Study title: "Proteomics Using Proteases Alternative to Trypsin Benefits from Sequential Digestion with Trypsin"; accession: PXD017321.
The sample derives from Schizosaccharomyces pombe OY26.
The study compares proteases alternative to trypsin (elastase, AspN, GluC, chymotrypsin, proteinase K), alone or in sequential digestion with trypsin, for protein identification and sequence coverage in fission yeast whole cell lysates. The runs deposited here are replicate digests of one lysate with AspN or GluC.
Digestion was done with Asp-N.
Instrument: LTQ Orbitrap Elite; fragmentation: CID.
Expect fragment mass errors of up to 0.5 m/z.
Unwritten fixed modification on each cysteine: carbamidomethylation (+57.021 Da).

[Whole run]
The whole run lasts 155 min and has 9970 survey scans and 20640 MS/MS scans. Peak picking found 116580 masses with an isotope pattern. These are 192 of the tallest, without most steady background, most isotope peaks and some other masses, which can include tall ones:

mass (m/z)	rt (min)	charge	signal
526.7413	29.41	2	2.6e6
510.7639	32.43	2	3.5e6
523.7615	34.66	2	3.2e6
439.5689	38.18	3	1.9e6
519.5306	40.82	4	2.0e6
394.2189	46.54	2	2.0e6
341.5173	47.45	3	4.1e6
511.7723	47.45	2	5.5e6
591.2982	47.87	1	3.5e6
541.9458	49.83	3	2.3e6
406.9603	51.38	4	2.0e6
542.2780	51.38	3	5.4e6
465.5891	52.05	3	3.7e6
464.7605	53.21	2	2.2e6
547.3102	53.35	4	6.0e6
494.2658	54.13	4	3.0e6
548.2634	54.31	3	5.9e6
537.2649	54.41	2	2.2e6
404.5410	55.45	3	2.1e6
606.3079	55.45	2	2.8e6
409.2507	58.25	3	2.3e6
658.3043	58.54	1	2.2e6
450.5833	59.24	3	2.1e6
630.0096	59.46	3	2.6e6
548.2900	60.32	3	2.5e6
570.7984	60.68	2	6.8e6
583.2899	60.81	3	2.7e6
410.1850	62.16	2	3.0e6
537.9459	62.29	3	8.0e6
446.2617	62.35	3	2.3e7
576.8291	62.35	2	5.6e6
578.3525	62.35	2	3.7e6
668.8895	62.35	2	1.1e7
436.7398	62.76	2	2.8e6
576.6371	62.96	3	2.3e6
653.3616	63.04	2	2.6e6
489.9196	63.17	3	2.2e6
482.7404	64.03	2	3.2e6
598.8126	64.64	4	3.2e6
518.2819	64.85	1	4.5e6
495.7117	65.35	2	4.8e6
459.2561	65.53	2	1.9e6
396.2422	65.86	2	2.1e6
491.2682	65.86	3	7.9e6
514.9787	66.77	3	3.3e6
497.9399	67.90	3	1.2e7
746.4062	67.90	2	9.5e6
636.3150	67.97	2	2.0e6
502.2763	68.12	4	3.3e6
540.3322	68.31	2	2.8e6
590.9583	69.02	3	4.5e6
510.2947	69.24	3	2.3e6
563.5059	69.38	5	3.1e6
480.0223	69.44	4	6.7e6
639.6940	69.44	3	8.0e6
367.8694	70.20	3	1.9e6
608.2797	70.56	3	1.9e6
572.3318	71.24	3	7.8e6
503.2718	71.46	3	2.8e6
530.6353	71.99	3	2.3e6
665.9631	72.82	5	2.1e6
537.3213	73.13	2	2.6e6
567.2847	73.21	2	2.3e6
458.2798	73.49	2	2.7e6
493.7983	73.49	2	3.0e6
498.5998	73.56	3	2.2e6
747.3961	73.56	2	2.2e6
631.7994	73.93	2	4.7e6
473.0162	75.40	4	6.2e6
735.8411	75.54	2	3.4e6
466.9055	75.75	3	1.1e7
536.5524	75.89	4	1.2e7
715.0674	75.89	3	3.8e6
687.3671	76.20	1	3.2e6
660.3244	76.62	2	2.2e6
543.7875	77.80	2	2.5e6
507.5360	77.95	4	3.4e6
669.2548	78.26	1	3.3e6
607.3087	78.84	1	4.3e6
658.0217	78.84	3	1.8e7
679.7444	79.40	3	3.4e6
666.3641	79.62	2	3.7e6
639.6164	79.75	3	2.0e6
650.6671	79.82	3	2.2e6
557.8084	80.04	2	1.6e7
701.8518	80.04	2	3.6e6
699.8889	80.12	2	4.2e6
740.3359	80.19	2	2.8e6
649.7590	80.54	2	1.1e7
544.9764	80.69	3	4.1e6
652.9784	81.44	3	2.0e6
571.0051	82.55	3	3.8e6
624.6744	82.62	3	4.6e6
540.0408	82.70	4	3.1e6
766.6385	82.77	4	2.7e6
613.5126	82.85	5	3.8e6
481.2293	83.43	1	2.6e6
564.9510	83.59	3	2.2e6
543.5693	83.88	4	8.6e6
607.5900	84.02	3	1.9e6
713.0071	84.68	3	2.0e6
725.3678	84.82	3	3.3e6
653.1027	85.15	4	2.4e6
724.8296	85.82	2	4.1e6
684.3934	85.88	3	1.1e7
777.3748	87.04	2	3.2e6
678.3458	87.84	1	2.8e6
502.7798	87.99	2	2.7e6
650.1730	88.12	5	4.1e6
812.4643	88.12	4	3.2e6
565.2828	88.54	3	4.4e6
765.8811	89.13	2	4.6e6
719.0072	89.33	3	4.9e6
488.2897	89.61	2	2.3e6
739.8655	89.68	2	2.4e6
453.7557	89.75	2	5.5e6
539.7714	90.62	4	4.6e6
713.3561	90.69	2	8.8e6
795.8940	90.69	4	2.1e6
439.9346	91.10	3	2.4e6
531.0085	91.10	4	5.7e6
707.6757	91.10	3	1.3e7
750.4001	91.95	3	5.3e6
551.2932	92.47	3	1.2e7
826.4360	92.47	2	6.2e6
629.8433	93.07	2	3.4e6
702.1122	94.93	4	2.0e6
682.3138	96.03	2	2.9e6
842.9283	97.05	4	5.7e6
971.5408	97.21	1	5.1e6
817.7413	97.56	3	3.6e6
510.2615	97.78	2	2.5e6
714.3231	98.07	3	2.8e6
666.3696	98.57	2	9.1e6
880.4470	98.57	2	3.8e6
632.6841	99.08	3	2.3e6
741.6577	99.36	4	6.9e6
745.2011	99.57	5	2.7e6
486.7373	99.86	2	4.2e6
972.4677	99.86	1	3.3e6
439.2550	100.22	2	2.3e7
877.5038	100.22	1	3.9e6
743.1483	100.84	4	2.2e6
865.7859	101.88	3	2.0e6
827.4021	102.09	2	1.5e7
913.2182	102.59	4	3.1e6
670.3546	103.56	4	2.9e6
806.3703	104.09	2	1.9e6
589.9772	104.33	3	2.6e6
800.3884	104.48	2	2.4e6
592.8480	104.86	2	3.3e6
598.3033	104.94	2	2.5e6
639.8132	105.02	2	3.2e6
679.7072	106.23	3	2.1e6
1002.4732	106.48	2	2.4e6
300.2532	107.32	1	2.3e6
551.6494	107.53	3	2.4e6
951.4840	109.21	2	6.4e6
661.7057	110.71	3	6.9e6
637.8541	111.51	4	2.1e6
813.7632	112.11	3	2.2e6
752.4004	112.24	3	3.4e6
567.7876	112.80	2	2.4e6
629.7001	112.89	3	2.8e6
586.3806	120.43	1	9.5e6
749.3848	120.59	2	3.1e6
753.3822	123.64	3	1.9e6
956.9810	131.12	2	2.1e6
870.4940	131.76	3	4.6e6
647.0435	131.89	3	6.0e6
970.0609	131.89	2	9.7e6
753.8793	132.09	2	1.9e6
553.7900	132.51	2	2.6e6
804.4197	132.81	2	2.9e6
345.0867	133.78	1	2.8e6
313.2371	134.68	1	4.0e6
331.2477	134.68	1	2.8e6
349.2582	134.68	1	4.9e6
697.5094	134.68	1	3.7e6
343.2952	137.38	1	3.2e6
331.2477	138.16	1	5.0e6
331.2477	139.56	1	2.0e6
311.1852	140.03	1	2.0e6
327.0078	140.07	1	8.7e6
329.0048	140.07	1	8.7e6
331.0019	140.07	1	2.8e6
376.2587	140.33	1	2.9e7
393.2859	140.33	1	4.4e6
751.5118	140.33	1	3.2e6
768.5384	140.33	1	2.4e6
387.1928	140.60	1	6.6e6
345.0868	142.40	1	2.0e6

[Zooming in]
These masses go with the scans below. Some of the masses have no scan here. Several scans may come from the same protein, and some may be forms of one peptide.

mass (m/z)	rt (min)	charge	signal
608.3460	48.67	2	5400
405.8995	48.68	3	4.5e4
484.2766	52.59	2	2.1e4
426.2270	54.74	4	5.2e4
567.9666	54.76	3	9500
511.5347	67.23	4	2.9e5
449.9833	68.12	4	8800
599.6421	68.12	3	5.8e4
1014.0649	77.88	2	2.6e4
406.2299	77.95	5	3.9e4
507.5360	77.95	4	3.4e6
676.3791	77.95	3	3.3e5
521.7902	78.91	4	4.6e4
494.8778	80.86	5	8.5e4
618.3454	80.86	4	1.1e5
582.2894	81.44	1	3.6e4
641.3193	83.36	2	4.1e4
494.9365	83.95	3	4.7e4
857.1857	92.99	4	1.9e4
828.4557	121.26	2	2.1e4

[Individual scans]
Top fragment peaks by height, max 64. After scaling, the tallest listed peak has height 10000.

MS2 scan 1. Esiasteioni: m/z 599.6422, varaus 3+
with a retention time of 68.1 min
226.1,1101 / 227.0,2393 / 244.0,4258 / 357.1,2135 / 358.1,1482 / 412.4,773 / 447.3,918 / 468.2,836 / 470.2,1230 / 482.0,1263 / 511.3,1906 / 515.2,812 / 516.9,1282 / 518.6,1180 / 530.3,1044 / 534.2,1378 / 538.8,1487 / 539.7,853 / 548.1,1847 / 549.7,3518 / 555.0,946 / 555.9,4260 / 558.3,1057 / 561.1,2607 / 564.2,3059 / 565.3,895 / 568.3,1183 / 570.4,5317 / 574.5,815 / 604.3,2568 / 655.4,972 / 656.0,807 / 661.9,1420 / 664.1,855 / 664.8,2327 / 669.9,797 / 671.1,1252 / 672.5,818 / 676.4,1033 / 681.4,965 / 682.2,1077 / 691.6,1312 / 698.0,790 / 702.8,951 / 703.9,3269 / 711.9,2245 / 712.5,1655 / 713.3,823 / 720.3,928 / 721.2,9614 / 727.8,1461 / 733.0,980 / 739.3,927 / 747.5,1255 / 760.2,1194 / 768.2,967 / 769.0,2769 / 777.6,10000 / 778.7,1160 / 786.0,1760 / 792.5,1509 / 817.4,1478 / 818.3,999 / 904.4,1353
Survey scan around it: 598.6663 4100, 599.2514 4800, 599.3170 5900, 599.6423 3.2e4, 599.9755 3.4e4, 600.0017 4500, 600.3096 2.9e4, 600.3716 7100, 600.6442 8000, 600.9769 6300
Identified fragments: 358.1 -> y3 +MHA, 604.3 -> y5 +FV, 817.4 -> y7 +NV, 904.4 -> y8 +S, 664.8 -> y12^2, 721.2 -> y13^2 +L, 777.6 -> y14^2 +I, 244.0 -> b2 +DQ, 357.1 -> b3 +I, 470.2 -> b4 +L, 655.4 -> b6 +KG, 792.5 -> b7 +H, 447.3 -> b8^2 +T, 671.1 -> b12^2, 786.0 -> b14^2 +VM, 226.1 -> b2-18, 227.0 -> y2 or b2-17, 818.3 -> y7 isotope
Ranking:
1) DQILKGHTSNVFVMHA | 0.99

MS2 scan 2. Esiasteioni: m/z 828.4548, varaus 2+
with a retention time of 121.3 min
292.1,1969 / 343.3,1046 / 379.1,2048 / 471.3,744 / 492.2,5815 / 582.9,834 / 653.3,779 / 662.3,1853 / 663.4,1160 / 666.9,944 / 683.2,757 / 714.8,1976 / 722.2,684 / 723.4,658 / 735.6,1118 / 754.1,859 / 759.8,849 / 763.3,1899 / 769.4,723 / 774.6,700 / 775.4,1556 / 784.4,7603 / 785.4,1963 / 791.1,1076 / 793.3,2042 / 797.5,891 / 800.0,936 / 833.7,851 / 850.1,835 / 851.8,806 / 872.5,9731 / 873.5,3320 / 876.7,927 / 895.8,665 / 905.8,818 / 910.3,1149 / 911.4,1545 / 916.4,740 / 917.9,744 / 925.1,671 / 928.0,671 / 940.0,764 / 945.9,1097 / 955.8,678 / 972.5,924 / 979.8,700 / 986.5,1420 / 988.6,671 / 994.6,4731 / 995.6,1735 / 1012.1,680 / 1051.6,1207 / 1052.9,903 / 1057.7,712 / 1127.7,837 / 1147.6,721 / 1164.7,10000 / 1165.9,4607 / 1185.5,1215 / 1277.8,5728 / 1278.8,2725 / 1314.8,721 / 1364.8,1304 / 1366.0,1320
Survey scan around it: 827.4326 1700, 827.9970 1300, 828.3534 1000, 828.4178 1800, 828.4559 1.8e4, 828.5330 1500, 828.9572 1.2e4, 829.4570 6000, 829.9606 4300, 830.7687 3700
Identified fragments: 292.1 -> y2 +CL, 379.1 -> y3 +S, 492.2 -> y4 +L, 662.3 -> y6 +GI, 775.4 -> y7 +I, 872.5 -> y8 +P, 986.5 -> y9 +N, 1057.7 -> y10 +A, 1185.5 -> y11 +K, 1314.8 -> y12 +E, 471.3 -> b4, 784.4 -> b7 +KAN, 994.6 -> b9 +PI, 1051.6 -> b10 +G, 1164.7 -> b11 +I, 582.9 -> b11^2, 1277.8 -> b12 +L, 1364.8 -> b13 +S, 653.3 -> b6-17, 1147.6 -> b11-17, 785.4 -> b7 isotope, 873.5 -> y8 isotope, 995.6 -> b9 isotope, 1165.9 -> b11 isotope, 1278.8 -> b12 isotope, 1366.0 -> b13 isotope
Ranking:
1) DLIEKANPIGILSCL | 0.99

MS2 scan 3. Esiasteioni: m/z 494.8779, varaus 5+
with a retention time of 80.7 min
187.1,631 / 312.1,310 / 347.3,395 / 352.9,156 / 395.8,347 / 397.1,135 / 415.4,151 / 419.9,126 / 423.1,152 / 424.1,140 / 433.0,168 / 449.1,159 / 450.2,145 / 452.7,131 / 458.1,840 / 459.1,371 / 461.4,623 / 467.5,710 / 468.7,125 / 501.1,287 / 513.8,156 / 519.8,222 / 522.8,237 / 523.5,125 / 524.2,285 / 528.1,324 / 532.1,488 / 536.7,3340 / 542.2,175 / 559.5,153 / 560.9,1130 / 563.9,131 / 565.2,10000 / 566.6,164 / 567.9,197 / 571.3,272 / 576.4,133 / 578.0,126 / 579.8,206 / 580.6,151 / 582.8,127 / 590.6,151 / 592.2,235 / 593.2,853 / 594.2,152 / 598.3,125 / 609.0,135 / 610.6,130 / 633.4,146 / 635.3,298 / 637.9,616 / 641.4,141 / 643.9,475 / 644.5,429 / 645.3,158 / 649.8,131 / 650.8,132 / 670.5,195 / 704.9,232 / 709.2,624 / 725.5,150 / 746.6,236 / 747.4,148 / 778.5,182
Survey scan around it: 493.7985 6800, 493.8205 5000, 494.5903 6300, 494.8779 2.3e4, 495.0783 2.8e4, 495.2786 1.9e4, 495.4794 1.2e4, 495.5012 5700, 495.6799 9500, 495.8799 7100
Identified fragments: 347.3 -> y3 +LSK, 536.7 -> y10^2, 593.2 -> y11^2 +I, 565.2 -> y15^3, 458.1 -> b7^2, 522.8 -> b8^2 +E, 579.8 -> b9^2 +N, 643.9 -> b10^2 +K, 187.1 -> a2
Ranking:
1) DVYRLMHENKIAGRIVLDLSK | 0.99

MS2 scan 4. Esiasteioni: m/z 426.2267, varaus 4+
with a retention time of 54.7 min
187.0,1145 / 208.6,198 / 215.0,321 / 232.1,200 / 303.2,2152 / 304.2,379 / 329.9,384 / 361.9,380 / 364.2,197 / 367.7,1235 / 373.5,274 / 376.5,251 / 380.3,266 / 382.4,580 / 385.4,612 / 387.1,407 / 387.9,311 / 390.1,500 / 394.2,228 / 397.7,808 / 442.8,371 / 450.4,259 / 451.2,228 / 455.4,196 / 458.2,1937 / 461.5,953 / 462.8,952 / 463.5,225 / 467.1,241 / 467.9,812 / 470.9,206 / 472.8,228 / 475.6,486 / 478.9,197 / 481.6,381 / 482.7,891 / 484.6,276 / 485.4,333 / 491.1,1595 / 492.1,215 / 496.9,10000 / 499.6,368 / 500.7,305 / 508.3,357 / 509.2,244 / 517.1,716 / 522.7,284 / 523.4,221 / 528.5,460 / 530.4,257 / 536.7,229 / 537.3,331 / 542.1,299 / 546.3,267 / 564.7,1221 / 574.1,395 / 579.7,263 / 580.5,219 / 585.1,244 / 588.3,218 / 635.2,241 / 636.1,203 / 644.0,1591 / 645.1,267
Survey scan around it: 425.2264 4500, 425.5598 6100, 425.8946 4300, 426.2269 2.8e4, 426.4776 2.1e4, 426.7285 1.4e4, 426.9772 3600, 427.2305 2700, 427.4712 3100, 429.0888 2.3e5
Identified fragments: 232.1 -> y2 +GR, 303.2 -> y3 +A, 462.8 -> y8^2, 496.9 -> y12^3, 458.2 -> b7^2, 644.0 -> b10^2 +ENK, 187.0 -> a2
Ranking:
1) DVYRLMHENKIAGR | 0.99

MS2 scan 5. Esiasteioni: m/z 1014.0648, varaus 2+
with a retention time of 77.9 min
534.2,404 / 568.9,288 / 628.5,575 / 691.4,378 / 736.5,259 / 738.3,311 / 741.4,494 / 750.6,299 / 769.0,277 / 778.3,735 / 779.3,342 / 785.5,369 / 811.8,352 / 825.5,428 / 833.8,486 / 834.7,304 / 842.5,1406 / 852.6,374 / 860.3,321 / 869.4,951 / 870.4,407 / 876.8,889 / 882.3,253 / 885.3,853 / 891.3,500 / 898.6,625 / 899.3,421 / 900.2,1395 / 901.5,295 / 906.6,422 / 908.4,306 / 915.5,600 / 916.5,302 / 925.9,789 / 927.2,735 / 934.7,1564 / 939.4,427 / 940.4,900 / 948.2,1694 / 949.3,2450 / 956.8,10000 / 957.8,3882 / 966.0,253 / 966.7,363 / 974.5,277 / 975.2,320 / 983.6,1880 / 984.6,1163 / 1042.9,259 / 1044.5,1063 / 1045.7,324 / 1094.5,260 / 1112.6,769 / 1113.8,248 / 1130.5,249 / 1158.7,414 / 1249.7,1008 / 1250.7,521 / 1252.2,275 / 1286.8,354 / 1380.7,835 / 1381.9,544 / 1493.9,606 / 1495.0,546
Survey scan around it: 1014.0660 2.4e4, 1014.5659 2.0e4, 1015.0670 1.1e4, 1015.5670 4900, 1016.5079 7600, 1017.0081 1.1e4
Identified fragments: 628.5 -> y6, 741.4 -> y7 +I, 869.4 -> y8 +K, 983.6 -> y9 +N, 1112.6 -> y10 +E, 1249.7 -> y11 +H, 1380.7 -> y12 +M, 1493.9 -> y13 +L, 825.5 -> y14^2 +R, 956.8 -> y16^2 +VY, 534.2 -> b4, 778.3 -> b6 +LM, 915.5 -> b7 +H, 1044.5 -> b8 +E, 1158.7 -> b9 +N, 1286.8 -> b10 +K, 842.5 -> b14^2, 852.6 -> y8-17, 966.7 -> y9-17, 1130.5 -> a9, 779.3 -> b6 isotope, 870.4 -> y8 isotope, 916.5 -> b7 isotope, 984.6 -> y9 isotope, 1045.7 -> b8 isotope, 1113.8 -> y10 isotope, 1250.7 -> y11 isotope, 1381.9 -> y12 isotope, 1495.0 -> y13 isotope
Ranking:
1) DVYRLMHENKIAGRIVL | 0.99

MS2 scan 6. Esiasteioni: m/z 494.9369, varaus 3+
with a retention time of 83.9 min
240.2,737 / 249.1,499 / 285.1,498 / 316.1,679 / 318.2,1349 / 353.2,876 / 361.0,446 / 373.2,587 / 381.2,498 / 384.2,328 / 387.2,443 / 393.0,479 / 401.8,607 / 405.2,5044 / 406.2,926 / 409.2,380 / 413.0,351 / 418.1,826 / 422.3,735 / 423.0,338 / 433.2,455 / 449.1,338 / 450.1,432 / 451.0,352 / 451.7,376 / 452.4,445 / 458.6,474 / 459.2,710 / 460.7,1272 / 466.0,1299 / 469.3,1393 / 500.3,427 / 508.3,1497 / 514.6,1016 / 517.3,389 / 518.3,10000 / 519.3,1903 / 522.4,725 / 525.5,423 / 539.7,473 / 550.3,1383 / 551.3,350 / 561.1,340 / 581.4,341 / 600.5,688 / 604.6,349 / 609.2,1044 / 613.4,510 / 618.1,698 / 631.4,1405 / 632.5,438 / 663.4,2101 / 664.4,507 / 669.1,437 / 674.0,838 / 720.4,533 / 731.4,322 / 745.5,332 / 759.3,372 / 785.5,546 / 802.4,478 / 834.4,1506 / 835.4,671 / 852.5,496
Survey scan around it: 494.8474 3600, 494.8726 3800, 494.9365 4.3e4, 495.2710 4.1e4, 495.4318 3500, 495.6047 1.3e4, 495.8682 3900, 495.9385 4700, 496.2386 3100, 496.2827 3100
Identified fragments: none made
Ranking: none found

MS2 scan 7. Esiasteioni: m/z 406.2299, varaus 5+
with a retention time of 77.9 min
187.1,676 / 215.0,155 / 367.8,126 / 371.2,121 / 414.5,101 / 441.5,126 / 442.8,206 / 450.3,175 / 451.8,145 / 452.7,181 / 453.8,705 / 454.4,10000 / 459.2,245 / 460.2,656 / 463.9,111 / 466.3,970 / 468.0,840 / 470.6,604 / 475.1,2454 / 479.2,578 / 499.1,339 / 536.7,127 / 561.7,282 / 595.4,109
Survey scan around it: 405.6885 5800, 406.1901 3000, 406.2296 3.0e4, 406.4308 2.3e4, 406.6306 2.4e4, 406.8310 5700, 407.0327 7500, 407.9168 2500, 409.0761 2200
Identified fragments: 187.1 -> a2
Ranking:
1) DVYRLMHENKIAGRIVL | 0.90

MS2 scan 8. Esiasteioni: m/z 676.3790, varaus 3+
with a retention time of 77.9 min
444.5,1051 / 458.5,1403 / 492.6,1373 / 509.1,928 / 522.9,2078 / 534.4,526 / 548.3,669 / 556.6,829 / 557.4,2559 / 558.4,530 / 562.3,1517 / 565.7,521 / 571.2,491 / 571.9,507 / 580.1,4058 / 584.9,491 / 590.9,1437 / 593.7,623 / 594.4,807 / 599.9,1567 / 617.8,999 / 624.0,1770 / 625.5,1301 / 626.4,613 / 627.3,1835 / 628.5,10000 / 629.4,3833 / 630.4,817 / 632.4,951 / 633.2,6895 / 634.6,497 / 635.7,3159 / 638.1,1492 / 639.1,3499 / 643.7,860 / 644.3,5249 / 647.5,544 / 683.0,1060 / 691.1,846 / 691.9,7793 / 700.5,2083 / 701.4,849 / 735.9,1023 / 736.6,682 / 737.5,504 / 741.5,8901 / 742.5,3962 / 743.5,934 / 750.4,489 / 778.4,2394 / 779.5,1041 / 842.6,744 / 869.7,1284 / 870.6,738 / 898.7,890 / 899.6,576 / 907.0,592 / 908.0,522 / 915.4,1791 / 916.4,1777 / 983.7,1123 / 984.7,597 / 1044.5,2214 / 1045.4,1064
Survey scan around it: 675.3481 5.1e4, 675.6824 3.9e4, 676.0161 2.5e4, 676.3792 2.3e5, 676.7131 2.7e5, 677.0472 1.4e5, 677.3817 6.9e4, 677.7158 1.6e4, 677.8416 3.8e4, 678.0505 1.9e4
The same neutral mass as scan 5, at another charge and at about the same time. Shared peaks include scan 5's b6, b7, b8, b14^2, y6, y7, y8 and y9.
Identified fragments: 557.4 -> y5, 628.5 -> y6 +A, 741.5 -> y7 +I, 869.7 -> y8 +K, 983.7 -> y9 +N, 625.5 -> y11^2 +HE, 691.1 -> y12^2 +M, 907.0 -> y15^2 +YRL, 778.4 -> b6, 915.4 -> b7 +H, 1044.5 -> b8 +E, 522.9 -> b8^2, 580.1 -> b9^2 +N, 644.3 -> b10^2 +K, 700.5 -> b11^2 +I, 735.9 -> b12^2 +A, 842.6 -> b14^2 +GR, 750.4 -> a6, 492.6 -> y9^2 or y13-18^3, 558.4 -> y5 isotope, 629.4 -> y6 isotope, 742.5 -> y7 isotope, 779.5 -> b6 isotope, 870.6 -> y8 isotope, 984.7 -> y9 isotope, 1045.4 -> b8 isotope
Ranking:
1) DVYRLMHENKIAGRIVL | 0.99

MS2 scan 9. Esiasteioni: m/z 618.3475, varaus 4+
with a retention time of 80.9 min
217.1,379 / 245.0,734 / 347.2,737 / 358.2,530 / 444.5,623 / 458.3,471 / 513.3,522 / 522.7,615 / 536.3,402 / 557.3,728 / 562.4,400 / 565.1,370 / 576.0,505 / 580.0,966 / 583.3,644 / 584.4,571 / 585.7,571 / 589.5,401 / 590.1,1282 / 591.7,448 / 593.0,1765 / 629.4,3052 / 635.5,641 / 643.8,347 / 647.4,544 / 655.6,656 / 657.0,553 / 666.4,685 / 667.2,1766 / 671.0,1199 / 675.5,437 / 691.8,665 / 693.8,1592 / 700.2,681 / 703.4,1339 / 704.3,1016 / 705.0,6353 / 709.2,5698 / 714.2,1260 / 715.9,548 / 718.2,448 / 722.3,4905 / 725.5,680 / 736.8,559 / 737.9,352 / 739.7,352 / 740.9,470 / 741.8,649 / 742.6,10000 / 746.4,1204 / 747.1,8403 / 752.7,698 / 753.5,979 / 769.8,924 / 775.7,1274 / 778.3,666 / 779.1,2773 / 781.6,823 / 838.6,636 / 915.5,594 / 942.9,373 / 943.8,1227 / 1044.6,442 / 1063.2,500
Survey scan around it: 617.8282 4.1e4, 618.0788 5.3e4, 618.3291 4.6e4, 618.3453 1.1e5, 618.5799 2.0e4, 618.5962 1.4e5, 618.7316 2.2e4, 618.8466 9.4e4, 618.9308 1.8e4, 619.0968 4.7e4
Same neutral mass as scan 3, at another charge and at about the same time. The peaks in common include that scan's b9^2, b10^2, y3, y10^2 and y11^2.
Identified fragments: 347.2 -> y3 +LSK, 943.8 -> y8, 536.3 -> y10^2 +AG, 593.0 -> y11^2 +I, 657.0 -> y12^2 +K, 714.2 -> y13^2 +N, 647.4 -> b5, 915.5 -> b7 +MH, 1044.6 -> b8 +E, 580.0 -> b9^2 +N, 643.8 -> b10^2 +K, 709.2 -> b18^3, 775.7 -> b20^3 +LS, 217.1 -> y2-17, 557.3 -> y5-18, 705.0 -> y13-18^2, 629.4 -> b5-18
Ranking:
1) DVYRLMHENKIAGRIVLDLSK | 0.99

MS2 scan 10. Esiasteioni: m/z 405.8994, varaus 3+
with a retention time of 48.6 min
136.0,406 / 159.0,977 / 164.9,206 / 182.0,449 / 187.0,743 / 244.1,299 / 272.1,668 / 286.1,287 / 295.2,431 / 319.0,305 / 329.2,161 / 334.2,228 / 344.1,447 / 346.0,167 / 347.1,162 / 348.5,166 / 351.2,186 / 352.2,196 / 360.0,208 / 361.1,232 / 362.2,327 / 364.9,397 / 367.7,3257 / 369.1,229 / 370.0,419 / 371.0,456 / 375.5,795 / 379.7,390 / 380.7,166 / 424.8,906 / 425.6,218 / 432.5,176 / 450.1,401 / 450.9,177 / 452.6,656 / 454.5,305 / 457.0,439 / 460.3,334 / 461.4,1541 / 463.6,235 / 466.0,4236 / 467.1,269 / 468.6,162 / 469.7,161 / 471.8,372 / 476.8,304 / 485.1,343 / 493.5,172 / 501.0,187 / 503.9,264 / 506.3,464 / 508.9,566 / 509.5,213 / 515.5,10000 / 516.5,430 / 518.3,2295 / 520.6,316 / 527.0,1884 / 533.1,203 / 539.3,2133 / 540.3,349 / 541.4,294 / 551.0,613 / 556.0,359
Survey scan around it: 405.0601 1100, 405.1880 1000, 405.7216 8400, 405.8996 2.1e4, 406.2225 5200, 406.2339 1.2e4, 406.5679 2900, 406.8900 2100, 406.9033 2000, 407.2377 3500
Identified fragments: 182.0 -> y1 +Y, 295.2 -> y2 +L, 466.0 -> y7^2, 515.5 -> y8^2 +V, 367.7 -> y9^3 +A, 187.0 -> b2 +DA, 286.1 -> b3 +V, 461.4 -> b8^2, 518.3 -> b9^2 +L, 159.0 -> a2, 136.0 -> imm Y
Ranking:
1) DAVLRKTHLY | 0.99

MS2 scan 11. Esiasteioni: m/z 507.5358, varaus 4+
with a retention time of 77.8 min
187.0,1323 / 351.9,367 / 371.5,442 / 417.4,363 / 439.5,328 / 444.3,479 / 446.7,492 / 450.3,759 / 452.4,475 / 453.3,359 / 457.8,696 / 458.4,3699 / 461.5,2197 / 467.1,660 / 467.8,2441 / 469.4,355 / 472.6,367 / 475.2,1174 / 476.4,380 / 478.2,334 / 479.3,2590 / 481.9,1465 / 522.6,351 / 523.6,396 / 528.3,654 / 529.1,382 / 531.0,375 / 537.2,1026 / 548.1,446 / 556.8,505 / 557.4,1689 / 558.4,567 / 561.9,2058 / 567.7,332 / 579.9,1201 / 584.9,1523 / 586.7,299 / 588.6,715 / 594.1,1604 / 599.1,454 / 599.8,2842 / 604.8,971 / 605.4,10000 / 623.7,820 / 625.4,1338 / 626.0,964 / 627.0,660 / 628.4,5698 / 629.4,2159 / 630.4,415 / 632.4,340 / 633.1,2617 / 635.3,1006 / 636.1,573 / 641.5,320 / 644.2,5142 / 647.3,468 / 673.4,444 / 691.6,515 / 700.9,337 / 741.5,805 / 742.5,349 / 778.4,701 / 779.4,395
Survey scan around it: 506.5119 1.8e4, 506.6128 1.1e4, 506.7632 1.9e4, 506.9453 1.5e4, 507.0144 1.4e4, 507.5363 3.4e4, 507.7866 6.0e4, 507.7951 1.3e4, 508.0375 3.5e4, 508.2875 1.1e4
The same neutral mass as scan 5, at another charge and at about the same time. Shared peaks include scan 5's b6, y6 and y7.
Identified fragments: 557.4 -> y5, 628.4 -> y6 +A, 741.5 -> y7 +I, 625.4 -> y11^2, 605.4 -> y15^3, 647.3 -> b5, 778.4 -> b6 +M, 458.4 -> b7^2 +H, 579.9 -> b9^2 +EN, 644.2 -> b10^2 +K, 187.0 -> a2, 558.4 -> y5 isotope, 742.5 -> y7 isotope, 779.4 -> b6 isotope
Ranking:
1) DVYRLMHENKIAGRIVL | 0.99

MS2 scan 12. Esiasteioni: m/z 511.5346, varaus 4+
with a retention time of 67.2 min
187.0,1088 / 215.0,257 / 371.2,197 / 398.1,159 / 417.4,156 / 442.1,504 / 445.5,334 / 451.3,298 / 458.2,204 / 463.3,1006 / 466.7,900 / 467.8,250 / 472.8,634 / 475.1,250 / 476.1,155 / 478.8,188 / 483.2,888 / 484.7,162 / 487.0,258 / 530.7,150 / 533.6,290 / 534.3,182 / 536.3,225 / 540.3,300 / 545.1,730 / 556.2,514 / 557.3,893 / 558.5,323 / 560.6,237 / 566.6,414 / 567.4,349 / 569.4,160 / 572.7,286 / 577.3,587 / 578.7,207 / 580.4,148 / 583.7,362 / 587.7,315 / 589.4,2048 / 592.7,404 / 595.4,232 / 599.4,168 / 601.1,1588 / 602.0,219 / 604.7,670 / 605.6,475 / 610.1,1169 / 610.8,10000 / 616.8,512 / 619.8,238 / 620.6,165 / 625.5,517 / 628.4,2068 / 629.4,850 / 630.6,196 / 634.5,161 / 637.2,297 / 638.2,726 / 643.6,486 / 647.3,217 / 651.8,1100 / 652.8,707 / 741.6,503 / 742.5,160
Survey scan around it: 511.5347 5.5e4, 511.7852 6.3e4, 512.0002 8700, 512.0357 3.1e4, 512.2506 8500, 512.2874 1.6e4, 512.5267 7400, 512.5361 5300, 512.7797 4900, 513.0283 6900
Relative to scan 8, this peptide measures about 15.99 Da heavier. Recurring here: scan 8's y5, y6, y7 and y11^2. Shifted by that mass, divided by the ion's charge: scan 8's b10^2 to 651.8.
Identified fragments: 557.3 -> y5, 628.4 -> y6 +A, 741.6 -> y7 +I, 625.5 -> y11^2, 610.8 -> y15^3, 215.0 -> b2 +DV, 647.3 -> b5 +YRL, 651.8 -> b10^2, 187.0 -> a2, 558.5 -> y5 isotope, 629.4 -> y6 isotope, 742.5 -> y7 isotope
Ranking:
1) DVYRLM(ox)HENKIAGRIVL | 0.99

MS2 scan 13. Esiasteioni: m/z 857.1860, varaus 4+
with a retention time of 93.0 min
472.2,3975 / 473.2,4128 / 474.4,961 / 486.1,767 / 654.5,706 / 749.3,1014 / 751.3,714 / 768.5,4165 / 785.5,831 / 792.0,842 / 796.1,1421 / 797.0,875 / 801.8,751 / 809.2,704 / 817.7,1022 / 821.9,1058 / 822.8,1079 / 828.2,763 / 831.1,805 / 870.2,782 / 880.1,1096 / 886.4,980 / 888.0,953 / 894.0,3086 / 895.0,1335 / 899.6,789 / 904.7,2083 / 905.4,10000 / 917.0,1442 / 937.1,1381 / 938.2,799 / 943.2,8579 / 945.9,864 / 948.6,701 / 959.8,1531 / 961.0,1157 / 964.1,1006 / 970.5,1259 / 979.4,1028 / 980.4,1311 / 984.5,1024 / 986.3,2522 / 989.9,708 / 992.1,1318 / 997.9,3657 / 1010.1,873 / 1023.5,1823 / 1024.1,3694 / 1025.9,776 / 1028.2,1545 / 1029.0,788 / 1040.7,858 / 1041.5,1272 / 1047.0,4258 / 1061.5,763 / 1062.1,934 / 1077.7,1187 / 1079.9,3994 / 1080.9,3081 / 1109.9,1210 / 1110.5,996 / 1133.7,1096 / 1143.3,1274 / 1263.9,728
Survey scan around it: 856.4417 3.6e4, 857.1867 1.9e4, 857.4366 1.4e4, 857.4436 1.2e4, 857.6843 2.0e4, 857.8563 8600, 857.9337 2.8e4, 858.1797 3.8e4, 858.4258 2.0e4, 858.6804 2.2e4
Identified fragments: 970.5 -> y9, 792.0 -> y14^2, 1077.7 -> y19^2, 1263.9 -> y22^2 +NEE, 1061.5 -> y28^3, 472.2 -> b4, 1143.3 -> b10, 1041.5 -> b18-18^2, 986.3 -> b17^2 or a9
Ranking:
1) DELNELGENEEEVLTEQKQLDPTLAAKKEL | 0.90

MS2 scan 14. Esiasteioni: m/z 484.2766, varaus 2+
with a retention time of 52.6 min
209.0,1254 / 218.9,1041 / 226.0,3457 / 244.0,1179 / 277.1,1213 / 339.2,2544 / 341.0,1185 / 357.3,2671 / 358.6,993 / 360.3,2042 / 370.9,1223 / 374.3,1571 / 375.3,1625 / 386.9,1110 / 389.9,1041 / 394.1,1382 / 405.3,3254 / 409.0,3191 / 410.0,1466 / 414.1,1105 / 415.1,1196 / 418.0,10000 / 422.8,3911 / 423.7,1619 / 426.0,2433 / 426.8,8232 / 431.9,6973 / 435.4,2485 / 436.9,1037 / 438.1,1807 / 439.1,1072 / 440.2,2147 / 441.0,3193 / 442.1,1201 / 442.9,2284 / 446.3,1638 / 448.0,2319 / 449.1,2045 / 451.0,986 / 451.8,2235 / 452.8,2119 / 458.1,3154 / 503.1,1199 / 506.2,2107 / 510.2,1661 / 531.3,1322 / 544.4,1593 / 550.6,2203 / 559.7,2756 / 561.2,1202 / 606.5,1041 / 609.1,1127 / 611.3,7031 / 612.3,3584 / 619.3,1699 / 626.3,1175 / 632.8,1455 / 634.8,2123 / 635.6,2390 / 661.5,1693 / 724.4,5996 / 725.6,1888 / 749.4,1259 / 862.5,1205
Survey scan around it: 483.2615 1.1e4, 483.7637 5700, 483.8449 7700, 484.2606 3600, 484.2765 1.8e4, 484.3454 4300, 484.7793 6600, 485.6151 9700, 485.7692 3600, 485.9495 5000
Identified fragments: 510.2 -> y4, 611.3 -> y5 +T, 724.4 -> y6 +L, 426.8 -> y7^2 +K, 244.0 -> b2 +DK, 357.3 -> b3 +L, 458.1 -> b4 +T, 749.4 -> b6 +KY, 862.5 -> b7 +I, 431.9 -> b7^2, 226.0 -> b2-18, 339.2 -> b3-18, 440.2 -> b4-18, 612.3 -> y5 isotope, 725.6 -> y6 isotope
Ranking:
1) DKLTKYIS | 0.99

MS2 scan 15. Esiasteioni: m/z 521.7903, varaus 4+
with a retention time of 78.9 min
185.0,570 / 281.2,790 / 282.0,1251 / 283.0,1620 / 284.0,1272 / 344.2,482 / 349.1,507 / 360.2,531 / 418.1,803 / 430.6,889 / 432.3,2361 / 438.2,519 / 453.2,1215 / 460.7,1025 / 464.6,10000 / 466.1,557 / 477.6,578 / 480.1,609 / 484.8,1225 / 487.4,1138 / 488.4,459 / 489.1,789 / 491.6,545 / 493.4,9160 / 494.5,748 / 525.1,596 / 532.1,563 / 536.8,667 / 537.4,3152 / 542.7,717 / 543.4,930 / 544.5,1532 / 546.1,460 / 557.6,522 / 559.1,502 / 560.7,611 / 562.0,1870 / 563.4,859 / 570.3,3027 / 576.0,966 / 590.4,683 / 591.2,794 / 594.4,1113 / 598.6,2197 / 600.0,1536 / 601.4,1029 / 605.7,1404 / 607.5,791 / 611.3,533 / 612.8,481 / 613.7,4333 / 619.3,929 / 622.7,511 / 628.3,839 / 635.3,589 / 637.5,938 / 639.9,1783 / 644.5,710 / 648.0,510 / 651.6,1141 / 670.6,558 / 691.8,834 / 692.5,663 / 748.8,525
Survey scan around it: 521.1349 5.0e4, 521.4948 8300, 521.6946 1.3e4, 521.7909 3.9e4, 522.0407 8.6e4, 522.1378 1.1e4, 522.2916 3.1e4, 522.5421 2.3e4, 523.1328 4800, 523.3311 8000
Identified fragments: 543.4 -> y5, 544.5 -> y9^2, 453.2 -> y11^3 +LR, 360.2 -> b3 +DDE, 628.3 -> b10^2, 600.0 -> b15^3, 637.5 -> b16^3 +L, 576.0 -> y14^3 or b14^3
Ranking:
1) DDEVLRLREQMRLAALR | 0.95

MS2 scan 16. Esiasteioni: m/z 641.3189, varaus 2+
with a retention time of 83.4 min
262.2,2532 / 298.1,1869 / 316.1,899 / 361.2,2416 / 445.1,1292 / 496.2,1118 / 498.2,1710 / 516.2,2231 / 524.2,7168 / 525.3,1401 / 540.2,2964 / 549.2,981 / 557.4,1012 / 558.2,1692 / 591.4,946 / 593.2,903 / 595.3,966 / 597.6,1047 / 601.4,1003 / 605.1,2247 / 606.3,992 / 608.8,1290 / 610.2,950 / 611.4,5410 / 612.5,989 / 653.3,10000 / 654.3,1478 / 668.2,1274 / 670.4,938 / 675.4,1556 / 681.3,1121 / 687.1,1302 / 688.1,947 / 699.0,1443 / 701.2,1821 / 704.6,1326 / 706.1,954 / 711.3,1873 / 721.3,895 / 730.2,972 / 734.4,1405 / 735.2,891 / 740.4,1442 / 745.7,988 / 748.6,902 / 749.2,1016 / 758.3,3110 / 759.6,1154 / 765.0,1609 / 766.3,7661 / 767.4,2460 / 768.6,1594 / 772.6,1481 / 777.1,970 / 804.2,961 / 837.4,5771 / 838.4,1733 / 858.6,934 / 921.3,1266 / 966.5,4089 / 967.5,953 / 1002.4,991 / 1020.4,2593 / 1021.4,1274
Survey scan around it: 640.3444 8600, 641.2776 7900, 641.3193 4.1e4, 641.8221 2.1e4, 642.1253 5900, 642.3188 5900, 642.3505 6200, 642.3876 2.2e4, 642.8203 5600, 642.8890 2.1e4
Identified fragments: 262.2 -> y2 +SR, 361.2 -> y3 +V, 524.2 -> y4 +Y, 653.3 -> y5 +E, 766.3 -> y6 +L, 837.4 -> y7 +A, 966.5 -> y8 +E, 540.2 -> y9^2 +I, 316.1 -> b3 +DSI, 445.1 -> b4 +E, 516.2 -> b5 +A, 758.3 -> b7 +LE, 921.3 -> b8 +Y, 1020.4 -> b9 +V, 298.1 -> b3-18, 498.2 -> b5-18, 740.4 -> b7-18, 1002.4 -> b9-18, 525.3 -> y4 isotope, 654.3 -> y5 isotope, 767.4 -> y6 isotope, 838.4 -> y7 isotope, 967.5 -> y8 isotope, 1021.4 -> b9 isotope
Ranking:
1) DSIEALEYVSR | 0.99

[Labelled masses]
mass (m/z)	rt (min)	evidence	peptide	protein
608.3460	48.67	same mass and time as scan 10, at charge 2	DAVLRKTHLY	iws1
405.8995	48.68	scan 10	DAVLRKTHLY	iws1
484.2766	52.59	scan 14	DKLTKYIS	myo2
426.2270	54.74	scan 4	DVYRLMHENKIAGR	adh1
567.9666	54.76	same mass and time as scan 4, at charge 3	DVYRLMHENKIAGR	adh1
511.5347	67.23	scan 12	DVYRLM(ox)HENKIAGRIVL	adh1
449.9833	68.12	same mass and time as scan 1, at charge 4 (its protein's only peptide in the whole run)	DQILKGHTSNVFVMHA	SPBC13G1.02 (rests on one peptide)
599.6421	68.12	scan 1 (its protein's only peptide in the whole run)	DQILKGHTSNVFVMHA	SPBC13G1.02 (rests on one peptide)
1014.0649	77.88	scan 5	DVYRLMHENKIAGRIVL	adh1
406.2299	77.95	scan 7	DVYRLMHENKIAGRIVL	adh1
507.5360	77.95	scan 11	DVYRLMHENKIAGRIVL	adh1
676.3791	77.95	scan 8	DVYRLMHENKIAGRIVL	adh1
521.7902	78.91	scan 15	DDEVLRLREQMRLAALR	iws1
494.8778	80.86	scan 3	DVYRLMHENKIAGRIVLDLSK	adh1
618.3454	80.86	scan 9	DVYRLMHENKIAGRIVLDLSK	adh1
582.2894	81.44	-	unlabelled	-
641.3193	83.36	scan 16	DSIEALEYVSR	adh1
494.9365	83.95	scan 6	unlabelled	-
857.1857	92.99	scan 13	DELNELGENEEEVLTEQKQLDPTLAAKKEL	iws1
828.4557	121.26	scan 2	DLIEKANPIGILSCL	myo2

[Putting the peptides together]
- Scans 2 and 14: 2 peptides of Myosin type-2 heavy chain 1 (myo2, Q9USI6). These scans cover residues 506-520 and 995-1002 of its 1526 residues.
- Scans 3, 4, 5, 7, 8, 9, 11, 12 and 16: 4 peptides of Alcohol dehydrogenase (adh1, P00332). These scans cover residues 303-313 and 330-350 of its 350 residues.
- Scans 10, 13 and 15: 3 peptides of Transcription factor iws1 (iws1, O42964). These scans cover residues 130-159, 186-202 and 224-233 of its 428 residues.